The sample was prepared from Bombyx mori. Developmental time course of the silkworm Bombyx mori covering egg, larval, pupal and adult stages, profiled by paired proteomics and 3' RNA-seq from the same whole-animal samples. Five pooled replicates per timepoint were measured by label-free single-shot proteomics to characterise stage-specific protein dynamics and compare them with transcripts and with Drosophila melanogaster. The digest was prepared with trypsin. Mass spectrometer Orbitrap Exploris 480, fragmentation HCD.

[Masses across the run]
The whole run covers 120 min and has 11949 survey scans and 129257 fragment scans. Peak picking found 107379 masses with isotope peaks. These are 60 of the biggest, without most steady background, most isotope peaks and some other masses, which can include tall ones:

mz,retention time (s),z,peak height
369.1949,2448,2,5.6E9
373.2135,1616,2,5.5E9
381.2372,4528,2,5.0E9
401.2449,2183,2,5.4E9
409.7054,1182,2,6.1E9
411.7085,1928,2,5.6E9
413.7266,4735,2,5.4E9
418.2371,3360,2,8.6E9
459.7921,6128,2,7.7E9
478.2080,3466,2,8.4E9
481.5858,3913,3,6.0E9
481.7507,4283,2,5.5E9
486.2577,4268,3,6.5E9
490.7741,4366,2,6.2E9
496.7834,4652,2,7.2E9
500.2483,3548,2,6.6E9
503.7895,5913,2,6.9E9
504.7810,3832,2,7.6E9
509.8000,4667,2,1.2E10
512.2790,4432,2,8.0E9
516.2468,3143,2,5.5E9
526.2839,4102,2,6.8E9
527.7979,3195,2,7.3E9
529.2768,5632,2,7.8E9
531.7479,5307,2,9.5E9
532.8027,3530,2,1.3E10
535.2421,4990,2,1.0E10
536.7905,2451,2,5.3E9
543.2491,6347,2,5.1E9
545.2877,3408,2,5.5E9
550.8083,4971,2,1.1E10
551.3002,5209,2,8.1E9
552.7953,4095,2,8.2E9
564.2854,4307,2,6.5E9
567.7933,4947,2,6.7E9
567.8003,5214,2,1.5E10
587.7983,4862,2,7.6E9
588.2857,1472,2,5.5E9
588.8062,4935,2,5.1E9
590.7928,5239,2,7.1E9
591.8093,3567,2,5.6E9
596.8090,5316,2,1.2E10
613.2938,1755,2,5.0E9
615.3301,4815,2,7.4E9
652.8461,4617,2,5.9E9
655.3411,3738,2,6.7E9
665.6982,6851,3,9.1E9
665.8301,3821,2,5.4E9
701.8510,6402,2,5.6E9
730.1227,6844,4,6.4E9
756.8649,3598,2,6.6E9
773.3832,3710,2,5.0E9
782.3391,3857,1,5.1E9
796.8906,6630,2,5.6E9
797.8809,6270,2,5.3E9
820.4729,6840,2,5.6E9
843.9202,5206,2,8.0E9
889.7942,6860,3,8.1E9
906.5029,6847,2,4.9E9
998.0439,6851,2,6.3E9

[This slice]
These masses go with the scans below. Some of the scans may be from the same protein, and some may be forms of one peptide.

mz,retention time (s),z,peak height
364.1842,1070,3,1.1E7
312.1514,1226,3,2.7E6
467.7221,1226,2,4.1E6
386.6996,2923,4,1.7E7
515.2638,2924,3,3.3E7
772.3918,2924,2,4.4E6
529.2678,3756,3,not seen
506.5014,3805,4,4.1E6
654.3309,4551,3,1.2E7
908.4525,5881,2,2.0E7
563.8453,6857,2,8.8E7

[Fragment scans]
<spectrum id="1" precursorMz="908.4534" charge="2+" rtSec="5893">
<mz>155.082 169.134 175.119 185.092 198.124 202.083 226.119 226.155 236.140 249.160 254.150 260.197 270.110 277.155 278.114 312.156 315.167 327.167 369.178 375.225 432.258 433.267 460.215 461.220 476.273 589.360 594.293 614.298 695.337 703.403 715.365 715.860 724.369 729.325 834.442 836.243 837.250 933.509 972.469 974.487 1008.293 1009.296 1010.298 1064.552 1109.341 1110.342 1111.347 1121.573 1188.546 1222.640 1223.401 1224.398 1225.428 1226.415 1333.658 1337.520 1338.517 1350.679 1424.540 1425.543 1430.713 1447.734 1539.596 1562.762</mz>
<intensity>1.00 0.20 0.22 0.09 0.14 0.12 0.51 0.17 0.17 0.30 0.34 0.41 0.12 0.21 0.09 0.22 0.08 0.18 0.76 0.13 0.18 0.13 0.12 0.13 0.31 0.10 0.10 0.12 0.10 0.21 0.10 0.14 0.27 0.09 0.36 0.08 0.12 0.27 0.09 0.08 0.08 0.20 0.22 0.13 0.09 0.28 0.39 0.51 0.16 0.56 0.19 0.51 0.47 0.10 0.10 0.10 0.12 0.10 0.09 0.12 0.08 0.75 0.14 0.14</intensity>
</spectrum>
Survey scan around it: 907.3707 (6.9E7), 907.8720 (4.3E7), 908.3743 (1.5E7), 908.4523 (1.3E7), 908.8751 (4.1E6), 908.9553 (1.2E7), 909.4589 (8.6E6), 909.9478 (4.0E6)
Fragment matches:
155.08 → b2
198.12 → internal PQ-CO
226.12 → internal PQ
226.16 → a3
236.14 → b3-H2O
254.15 → b3
260.20 → y2
312.16 → internal PVD
327.17 → internal PQT
369.18 → b4
375.23 → y3
476.27 → y4
589.36 → y5
594.29 → b6
614.30 → internal PQTGMV
695.34 → b7
703.40 → y6
715.37 → y13-H2O++
715.86 → y13-NH3++
724.37 → y13++
834.44 → y7
933.51 → y8
1064.55 → y9
1121.57 → y10
1333.66 → y12-NH3
1350.68 → y12
1430.71 → y13-NH3
1447.73 → y13
1562.76 → y14
Leading candidate: GPVDPQTGMVMNITDLK, probability 99%
Protein: 6-pyruvoyl tetrahydrobiopterin synthase (692791, Q2F6C9)

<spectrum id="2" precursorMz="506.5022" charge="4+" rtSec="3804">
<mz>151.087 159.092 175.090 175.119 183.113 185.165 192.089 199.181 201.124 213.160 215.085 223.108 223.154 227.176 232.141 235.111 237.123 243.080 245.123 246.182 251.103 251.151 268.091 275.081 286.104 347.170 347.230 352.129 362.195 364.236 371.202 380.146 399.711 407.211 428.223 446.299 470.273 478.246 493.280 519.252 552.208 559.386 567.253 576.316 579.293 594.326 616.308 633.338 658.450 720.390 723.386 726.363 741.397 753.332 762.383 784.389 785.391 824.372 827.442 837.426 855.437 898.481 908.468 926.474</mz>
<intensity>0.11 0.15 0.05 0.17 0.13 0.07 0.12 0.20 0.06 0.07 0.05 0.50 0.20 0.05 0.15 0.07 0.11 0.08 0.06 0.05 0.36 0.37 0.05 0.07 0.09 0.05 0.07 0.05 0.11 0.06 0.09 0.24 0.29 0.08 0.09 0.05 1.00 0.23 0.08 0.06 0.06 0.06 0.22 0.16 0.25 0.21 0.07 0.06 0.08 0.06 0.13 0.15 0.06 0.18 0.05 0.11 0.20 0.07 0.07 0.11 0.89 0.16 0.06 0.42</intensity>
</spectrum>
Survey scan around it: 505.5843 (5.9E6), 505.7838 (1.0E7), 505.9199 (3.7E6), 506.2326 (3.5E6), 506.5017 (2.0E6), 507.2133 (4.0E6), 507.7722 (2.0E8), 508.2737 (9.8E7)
Fragment matches:
246.18 → y2
275.08 → b2
347.23 → y3
446.30 → y4
552.21 → b10++
559.39 → y5
658.45 → y6
Leading candidate: C[Carbamidomethyl]NNPN[Deamidated]GHGHNYVVLVTVK, probability 50%; alternatively C[Carbamidomethyl]NN[Deamidated]PNGHGHNYVVLVTVK, probability 15%; alternatively C[Carbamidomethyl]NNPNGHGHN[Deamidated]YVVLVTVK, probability 10%
Protein: 6-pyruvoyl tetrahydrobiopterin synthase (692791, Q2F6C9), if the peptide is right

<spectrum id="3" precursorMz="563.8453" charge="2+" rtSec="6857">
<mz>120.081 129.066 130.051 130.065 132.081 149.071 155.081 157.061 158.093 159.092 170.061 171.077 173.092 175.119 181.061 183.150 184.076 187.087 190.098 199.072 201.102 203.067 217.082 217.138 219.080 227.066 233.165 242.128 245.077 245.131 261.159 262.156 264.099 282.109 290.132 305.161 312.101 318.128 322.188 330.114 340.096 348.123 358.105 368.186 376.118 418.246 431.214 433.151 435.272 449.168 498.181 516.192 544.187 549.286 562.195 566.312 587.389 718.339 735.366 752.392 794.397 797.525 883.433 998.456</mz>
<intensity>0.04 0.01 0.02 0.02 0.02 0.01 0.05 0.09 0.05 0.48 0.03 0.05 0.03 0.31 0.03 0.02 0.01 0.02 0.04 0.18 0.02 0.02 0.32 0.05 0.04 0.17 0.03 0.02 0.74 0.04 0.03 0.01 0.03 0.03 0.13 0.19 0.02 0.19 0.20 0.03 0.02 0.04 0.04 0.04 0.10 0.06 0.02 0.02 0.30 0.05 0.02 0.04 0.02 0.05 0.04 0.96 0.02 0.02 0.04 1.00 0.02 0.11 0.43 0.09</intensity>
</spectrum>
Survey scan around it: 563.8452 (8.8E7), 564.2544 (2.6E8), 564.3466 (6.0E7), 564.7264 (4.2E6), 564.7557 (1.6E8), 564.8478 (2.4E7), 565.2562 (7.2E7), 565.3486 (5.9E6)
Fragment matches:
130.05 → b1
158.09 → y1-NH3
175.12 → y1
199.07 → b2-H2O
217.08 → b2
587.39 → y5
797.53 → y7
Leading candidate: [Acetyl]-SSLPIVSIIR, probability 90%
Protein: 6-pyruvoyl tetrahydrobiopterin synthase (692791, Q2F6C9)

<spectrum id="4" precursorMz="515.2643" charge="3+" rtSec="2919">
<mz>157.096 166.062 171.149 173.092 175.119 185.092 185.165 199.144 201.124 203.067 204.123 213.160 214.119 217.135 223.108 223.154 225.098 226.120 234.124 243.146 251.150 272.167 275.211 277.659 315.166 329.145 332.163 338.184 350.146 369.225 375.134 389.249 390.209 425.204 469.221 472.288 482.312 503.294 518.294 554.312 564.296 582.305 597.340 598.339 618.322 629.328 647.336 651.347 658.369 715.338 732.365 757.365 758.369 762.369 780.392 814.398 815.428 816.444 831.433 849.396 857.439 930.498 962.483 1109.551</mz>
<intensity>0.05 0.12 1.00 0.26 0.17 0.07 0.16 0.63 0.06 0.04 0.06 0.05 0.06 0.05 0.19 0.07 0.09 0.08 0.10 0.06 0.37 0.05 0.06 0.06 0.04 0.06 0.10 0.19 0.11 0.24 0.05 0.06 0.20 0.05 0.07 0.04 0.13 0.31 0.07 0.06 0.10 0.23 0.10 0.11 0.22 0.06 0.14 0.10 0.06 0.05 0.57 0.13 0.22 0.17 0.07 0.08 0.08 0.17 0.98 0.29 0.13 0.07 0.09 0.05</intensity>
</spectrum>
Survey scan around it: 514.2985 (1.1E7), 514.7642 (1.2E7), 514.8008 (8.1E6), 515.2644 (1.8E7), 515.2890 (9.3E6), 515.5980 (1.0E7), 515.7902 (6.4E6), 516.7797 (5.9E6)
Fragment matches:
223.15 → a2
251.15 → b2
275.21 → y2
315.17 → y5-H2O++
332.16 → internal SPF
338.18 → b3
389.25 → y3
425.20 → y7++
469.22 → internal HSPF
518.29 → y4
554.31 → a5
564.30 → b5-H2O
582.31 → b5
629.33 → y5-H2O
647.34 → y5
762.37 → y6
849.40 → y7
962.48 → y8
1109.55 → y9
Leading candidate: LHSPFLSDEENKK, probability 99%
Protein: 6-pyruvoyl tetrahydrobiopterin synthase (692791, Q2F6C9)
Likely co-fragmented peptide: VVVNDLGSAR, charge 2, m/z 515.29; its peaks: y1 175.12, b2 199.14, y4 390.21, y5 503.29, y6 618.32, y7 732.37, y8 831.43, y9 930.50

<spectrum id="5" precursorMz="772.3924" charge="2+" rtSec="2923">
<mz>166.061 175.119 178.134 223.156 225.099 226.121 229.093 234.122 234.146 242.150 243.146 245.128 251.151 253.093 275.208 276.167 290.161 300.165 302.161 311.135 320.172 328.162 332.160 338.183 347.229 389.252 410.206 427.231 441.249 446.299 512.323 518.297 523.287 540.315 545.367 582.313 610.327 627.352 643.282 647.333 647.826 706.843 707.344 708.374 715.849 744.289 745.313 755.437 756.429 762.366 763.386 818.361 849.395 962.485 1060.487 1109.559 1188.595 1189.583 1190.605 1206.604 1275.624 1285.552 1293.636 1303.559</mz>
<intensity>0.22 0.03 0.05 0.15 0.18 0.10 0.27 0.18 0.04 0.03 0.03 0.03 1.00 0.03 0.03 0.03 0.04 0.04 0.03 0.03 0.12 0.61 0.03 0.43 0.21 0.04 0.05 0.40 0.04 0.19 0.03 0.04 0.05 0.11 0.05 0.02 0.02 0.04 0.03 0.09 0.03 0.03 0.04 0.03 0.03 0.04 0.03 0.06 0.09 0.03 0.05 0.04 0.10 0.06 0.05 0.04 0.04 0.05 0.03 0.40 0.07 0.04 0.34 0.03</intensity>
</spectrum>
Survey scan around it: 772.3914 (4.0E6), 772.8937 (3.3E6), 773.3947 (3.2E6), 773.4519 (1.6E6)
The same neutral mass as scan 4, at another charge and at about the same time. Shared peaks include that scan's y2, y3, y4, y5, y6, y7, y8 and y9.
Fragment matches:
223.16 → a2
225.10 → internal HS
243.15 → internal NK
245.13 → internal PF
251.15 → b2
275.21 → y2
320.17 → b3-H2O
332.16 → internal SPF
338.18 → b3
389.25 → y3
518.30 → y4
582.31 → b5
647.33 → y5
706.84 → y12-H2O++
707.34 → y12-NH3++
715.85 → y12++
762.37 → y6
763.39 → p-H2O++
849.40 → y7
962.49 → y8
1109.56 → y9
1188.60 → y10-H2O
1189.58 → y10-NH3
1206.60 → y10
1275.62 → y11-H2O
1293.64 → y11
Leading candidate: LHSPFLSDEENKK, probability 99%
Protein: 6-pyruvoyl tetrahydrobiopterin synthase (692791, Q2F6C9)

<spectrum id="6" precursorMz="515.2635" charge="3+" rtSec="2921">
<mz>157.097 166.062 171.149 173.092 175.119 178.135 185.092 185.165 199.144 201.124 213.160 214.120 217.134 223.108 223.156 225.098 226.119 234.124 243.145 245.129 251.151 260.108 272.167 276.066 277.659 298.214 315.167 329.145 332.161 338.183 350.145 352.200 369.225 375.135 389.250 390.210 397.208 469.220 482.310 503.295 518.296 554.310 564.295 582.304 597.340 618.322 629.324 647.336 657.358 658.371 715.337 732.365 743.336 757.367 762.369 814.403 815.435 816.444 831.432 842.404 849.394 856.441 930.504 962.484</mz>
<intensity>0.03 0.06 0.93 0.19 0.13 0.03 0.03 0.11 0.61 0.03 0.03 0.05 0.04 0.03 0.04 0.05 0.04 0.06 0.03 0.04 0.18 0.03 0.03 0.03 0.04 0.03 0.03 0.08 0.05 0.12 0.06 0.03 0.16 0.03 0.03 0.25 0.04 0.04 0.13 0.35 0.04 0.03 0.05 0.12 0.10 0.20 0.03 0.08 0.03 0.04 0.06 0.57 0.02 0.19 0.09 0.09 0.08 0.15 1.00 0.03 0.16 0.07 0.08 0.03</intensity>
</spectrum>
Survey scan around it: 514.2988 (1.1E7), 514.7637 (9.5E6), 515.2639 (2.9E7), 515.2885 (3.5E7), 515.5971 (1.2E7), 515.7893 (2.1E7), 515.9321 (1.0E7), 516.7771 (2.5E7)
The same neutral mass as scan 5, in a different charge state and at about the same time. The peaks in common include scan 5's b3, b5, y3, y4, y5, y6, y7 and y8.
Fragment matches:
223.16 → a2
251.15 → b2
315.17 → y5-H2O++
338.18 → b3
389.25 → y3
518.30 → y4
554.31 → a5
564.30 → b5-H2O
582.30 → b5
629.32 → y5-H2O
647.34 → y5
762.37 → y6
849.39 → y7
962.48 → y8
Leading candidate: LHSPFLSDEENKK, probability 90%
Protein: 6-pyruvoyl tetrahydrobiopterin synthase (692791, Q2F6C9)
Likely co-fragmented peptide: VVVNDLGSAR, charge 2, m/z 515.29; its peaks: y1 175.12, b2 199.14, b3 298.21, y4 390.21, y5 503.30, y6 618.32, y7 732.37, y8 831.43, y9 930.50

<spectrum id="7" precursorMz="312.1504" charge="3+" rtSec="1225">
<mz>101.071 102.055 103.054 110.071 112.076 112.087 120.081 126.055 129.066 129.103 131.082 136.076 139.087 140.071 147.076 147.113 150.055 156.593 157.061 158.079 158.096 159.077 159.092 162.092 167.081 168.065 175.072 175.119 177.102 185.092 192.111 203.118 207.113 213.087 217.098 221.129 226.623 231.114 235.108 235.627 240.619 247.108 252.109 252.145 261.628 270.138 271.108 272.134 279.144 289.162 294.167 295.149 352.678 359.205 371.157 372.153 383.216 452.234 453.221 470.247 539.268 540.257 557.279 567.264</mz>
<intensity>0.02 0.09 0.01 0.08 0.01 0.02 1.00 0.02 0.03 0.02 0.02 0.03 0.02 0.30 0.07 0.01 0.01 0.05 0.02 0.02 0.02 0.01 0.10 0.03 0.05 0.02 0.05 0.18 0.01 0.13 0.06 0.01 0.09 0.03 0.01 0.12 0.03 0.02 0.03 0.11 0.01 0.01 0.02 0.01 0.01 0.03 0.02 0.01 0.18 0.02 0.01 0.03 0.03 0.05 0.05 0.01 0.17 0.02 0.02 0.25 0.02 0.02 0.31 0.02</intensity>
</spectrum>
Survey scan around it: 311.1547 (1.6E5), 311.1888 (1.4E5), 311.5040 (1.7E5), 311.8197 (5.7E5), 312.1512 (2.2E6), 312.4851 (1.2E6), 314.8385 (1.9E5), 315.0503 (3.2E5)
Fragment matches:
102.06 → a1
110.07 → imm. H
112.09 → imm. R-NH3
120.08 → imm. F
131.08 → internal SA-CO
147.08 → internal SS-CO
156.59 → y2++
157.06 → internal SS-H2O
159.08 → internal SA
175.07 → internal SS
175.12 → y1
192.11 → y3++
207.11 → internal FS-CO
213.09 → b2-H2O
217.10 → internal FS-H2O
226.62 → y4-H2O++
235.11 → internal FS
235.63 → y4++
270.14 → y5-H2O++
279.14 → y5++
294.17 → y2-H2O
295.15 → y2-NH3
352.68 → y6++
383.22 → y3
452.23 → y4-H2O
453.22 → y4-NH3
470.25 → y4
539.27 → y5-H2O
540.26 → y5-NH3
557.28 → y5
Leading candidate: ETFSSAHR, probability 99%
Protein: 6-pyruvoyl tetrahydrobiopterin synthase (692791, Q2F6C9)

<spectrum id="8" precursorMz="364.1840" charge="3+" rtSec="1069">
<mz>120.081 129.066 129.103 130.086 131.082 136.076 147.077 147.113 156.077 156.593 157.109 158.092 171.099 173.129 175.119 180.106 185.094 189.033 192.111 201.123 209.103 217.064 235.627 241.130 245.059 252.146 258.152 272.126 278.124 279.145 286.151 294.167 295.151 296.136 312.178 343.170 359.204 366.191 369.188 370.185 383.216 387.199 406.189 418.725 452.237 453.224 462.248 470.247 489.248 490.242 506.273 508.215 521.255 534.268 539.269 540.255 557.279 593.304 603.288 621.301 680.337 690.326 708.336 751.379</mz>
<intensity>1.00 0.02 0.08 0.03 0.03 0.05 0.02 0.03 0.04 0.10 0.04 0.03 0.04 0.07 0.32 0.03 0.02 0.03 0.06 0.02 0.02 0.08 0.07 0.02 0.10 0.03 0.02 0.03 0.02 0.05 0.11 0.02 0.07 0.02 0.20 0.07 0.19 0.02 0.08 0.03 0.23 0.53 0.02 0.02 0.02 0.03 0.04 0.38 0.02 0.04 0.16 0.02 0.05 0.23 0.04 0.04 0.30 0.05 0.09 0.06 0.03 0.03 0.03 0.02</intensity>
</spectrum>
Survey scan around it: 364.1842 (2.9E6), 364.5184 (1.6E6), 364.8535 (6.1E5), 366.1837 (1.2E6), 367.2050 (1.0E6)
Relative to scan 7, the neutral mass is about 156.10 Da heavier. The peaks in common include that scan's y1, y2++, y3, y3++, y4, y4++, y5 and y5++.
Fragment matches:
120.08 → imm. F
156.59 → y2++
157.11 → y1-H2O
158.09 → y1-NH3
175.12 → y1
192.11 → y3++
209.10 → internal AH
235.63 → y4++
278.12 → internal SAH-H2O
279.15 → y5++
286.15 → b2
294.17 → y2-H2O
295.15 → y2-NH3
296.14 → internal SAH
312.18 → y2
359.20 → a3
366.19 → y3-NH3
369.19 → b3-H2O
383.22 → y3
387.20 → b3
452.24 → y4-H2O
453.22 → y4-NH3
470.25 → y4
506.27 → a4
534.27 → b4
539.27 → y5-H2O
540.26 → y5-NH3
557.28 → y5
593.30 → a5
603.29 → b5-H2O
621.30 → b5
680.34 → a6
690.33 → b6-H2O
708.34 → b6
Leading candidate: RETFSSAHR, probability 99%
Protein: 6-pyruvoyl tetrahydrobiopterin synthase (692791, Q2F6C9)

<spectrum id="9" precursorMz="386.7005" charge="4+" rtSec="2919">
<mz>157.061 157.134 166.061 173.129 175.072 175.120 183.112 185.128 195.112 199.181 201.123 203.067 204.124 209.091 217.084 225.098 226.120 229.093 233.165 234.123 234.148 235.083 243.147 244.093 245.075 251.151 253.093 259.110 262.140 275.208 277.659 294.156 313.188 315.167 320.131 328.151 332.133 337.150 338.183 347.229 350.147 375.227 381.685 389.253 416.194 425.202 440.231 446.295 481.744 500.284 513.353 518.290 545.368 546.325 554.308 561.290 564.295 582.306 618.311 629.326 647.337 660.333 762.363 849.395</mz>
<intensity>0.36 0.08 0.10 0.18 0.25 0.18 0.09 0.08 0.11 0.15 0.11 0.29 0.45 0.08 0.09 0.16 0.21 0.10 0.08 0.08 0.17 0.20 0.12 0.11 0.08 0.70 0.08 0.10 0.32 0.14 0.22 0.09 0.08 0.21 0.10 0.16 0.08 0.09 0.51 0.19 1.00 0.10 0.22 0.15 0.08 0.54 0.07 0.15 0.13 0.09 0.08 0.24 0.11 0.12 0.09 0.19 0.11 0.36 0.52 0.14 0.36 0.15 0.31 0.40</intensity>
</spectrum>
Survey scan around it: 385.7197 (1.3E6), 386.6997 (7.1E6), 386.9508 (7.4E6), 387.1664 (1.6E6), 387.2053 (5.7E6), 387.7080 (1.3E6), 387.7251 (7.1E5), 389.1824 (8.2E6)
Same neutral mass as scan 4, at another charge and at about the same time. Shared peaks include that scan's b5, y2, y3, y4, y5, y6, y7 and y7++.
Fragment matches:
251.15 → b2
275.21 → y2
315.17 → y5-H2O++
338.18 → b3
381.69 → y6++
389.25 → y3
416.19 → y7-H2O++
425.20 → y7++
481.74 → y8++
500.28 → y4-H2O
518.29 → y4
554.31 → a5
564.30 → b5-H2O
582.31 → b5
629.33 → y5-H2O
647.34 → y5
762.36 → y6
849.40 → y7
Leading candidate: LHSPFLSDEENKK, probability 99%
Protein: 6-pyruvoyl tetrahydrobiopterin synthase (692791, Q2F6C9)

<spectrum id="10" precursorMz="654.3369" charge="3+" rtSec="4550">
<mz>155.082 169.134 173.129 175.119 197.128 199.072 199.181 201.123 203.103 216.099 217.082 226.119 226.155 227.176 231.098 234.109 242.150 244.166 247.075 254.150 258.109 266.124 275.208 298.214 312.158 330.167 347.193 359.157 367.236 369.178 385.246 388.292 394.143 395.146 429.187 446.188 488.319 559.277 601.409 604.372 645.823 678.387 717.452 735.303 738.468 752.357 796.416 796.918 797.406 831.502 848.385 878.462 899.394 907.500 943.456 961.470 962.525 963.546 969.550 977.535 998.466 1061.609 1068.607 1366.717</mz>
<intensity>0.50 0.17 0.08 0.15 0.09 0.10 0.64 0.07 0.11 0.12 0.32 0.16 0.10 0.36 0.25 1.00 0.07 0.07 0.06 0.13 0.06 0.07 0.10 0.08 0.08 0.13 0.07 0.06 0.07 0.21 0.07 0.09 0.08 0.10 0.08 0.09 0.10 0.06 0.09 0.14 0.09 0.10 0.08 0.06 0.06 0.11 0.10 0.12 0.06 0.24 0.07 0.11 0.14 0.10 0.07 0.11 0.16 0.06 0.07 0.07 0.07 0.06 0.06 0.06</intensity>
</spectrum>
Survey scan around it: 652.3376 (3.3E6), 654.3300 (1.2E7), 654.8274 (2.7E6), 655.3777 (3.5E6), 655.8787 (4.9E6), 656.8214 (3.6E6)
Fragment matches:
155.08 → b2
226.16 → a3
254.15 → b3
275.21 → y2
312.16 → internal PVD
330.17 → internal ITD
369.18 → b4
388.29 → y3
604.37 → y5
717.45 → y6
752.36 → b8
796.42 → y14++
796.92 → y14++ isotope
831.50 → y7
899.39 → b9
962.53 → y8
998.47 → b10
1061.61 → y9
1366.72 → y12
Leading candidate: GPVDPQTGM[Oxidation]VMNITDLKK at M+1, probability 98%
Protein: 6-pyruvoyl tetrahydrobiopterin synthase (692791, Q2F6C9)

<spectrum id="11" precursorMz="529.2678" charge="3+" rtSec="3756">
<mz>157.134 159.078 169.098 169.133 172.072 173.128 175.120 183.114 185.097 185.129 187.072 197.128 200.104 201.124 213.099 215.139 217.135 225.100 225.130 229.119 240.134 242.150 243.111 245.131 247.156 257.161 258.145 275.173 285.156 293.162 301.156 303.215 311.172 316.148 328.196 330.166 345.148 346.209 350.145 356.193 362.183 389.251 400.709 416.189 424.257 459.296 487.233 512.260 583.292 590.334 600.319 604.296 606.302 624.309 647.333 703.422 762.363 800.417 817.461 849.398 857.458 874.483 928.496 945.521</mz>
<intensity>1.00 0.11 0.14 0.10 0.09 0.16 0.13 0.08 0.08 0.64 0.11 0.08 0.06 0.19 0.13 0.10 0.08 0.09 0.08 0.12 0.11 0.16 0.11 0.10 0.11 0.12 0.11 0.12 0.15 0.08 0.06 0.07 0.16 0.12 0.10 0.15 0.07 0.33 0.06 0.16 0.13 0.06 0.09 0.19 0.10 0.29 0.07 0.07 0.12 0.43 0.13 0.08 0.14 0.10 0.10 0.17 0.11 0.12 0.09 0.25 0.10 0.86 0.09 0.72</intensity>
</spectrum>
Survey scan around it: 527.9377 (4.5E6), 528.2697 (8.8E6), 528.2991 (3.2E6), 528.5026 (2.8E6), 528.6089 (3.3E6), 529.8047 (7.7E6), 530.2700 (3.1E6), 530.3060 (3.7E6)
Fragment matches:
293.16 → b2
362.18 → b3-H2O
389.25 → y3
416.19 → y7-H2O++
606.30 → b5-H2O
624.31 → b5
647.33 → y5
762.36 → y6
849.40 → y7
Leading candidate: [Acetyl]-LHSPFLSDEENKK, probability 40%
Protein: 6-pyruvoyl tetrahydrobiopterin synthase (692791, Q2F6C9), if the peptide is right

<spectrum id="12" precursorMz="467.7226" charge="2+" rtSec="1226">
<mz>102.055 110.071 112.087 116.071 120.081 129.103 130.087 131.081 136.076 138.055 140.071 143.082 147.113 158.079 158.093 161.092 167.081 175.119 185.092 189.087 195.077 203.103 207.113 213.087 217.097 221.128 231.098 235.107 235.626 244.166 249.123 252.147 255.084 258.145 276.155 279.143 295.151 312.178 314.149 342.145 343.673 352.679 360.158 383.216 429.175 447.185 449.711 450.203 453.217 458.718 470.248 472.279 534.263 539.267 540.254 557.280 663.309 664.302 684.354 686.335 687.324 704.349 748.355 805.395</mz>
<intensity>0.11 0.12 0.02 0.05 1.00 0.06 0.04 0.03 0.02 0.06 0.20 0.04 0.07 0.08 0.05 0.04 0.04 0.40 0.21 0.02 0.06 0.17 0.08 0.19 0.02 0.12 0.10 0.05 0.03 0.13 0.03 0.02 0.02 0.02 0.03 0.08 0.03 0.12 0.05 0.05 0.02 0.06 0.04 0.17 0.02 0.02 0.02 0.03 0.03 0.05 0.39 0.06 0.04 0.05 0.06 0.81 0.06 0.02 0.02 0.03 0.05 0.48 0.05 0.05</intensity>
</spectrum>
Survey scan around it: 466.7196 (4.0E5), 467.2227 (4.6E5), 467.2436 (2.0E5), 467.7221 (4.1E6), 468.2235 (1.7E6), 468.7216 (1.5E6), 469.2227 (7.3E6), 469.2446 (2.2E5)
Same neutral mass as scan 7, at another charge and at about the same time. The peaks in common include that scan's y1, y3, y4, y4++, y5, y5++ and y6++.
Fragment matches:
102.06 → a1
110.07 → imm. H
112.09 → imm. R-NH3
120.08 → imm. F
158.09 → y1-NH3
175.12 → y1
203.10 → a2
207.11 → internal FS-CO
213.09 → b2-H2O
217.10 → internal FS-H2O
221.13 → internal TF-CO
231.10 → b2
235.11 → internal FS
235.63 → y4++
249.12 → internal TF
279.14 → y5++
295.15 → y2-NH3
312.18 → y2
343.67 → y6-H2O++
352.68 → y6++
360.16 → b3-H2O
383.22 → y3
447.19 → b4-H2O
453.22 → y4-NH3
458.72 → p-H2O++
470.25 → y4
539.27 → y5-H2O
540.25 → y5-NH3
557.28 → y5
686.34 → y6-H2O
687.32 → y6-NH3
704.35 → y6
805.40 → y7
Leading candidate: ETFSSAHR, probability 99%
Protein: 6-pyruvoyl tetrahydrobiopterin synthase (692791, Q2F6C9)

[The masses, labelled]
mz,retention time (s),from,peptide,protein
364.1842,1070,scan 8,RETFSSAHR,6-pyruvoyl tetrahydrobiopterin synthase (Q2F6C9)
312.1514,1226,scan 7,ETFSSAHR,6-pyruvoyl tetrahydrobiopterin synthase (Q2F6C9)
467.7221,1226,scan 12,ETFSSAHR,6-pyruvoyl tetrahydrobiopterin synthase (Q2F6C9)
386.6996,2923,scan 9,LHSPFLSDEENKK,6-pyruvoyl tetrahydrobiopterin synthase (Q2F6C9)
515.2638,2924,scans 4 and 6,LHSPFLSDEENKK,6-pyruvoyl tetrahydrobiopterin synthase (Q2F6C9)
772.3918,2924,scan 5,LHSPFLSDEENKK,6-pyruvoyl tetrahydrobiopterin synthase (Q2F6C9)
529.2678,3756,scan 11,[Acetyl]-LHSPFLSDEENKK (only a guess),"6-pyruvoyl tetrahydrobiopterin synthase (Q2F6C9), if the peptide is right"
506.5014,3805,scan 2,C[Carbamidomethyl]NNPN[Deamidated]GHGHNYVVLVTVK (uncertain),"6-pyruvoyl tetrahydrobiopterin synthase (Q2F6C9), if the peptide is right"
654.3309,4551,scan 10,GPVDPQTGM[Oxidation]VMNITDLKK at M+1,6-pyruvoyl tetrahydrobiopterin synthase (Q2F6C9)
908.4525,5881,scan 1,GPVDPQTGMVMNITDLK,6-pyruvoyl tetrahydrobiopterin synthase (Q2F6C9)
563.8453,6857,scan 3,[Acetyl]-SSLPIVSIIR,6-pyruvoyl tetrahydrobiopterin synthase (Q2F6C9)

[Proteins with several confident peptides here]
- Scans 1, 3, 4, 5, 6, 7, 8, 9, 10 and 12: 6 peptides of 6-pyruvoyl tetrahydrobiopterin synthase (692791, Q2F6C9). These scans cover residues 2-33 and 56-73 of its 167 residues. Scans 2 and 11 may belong here too.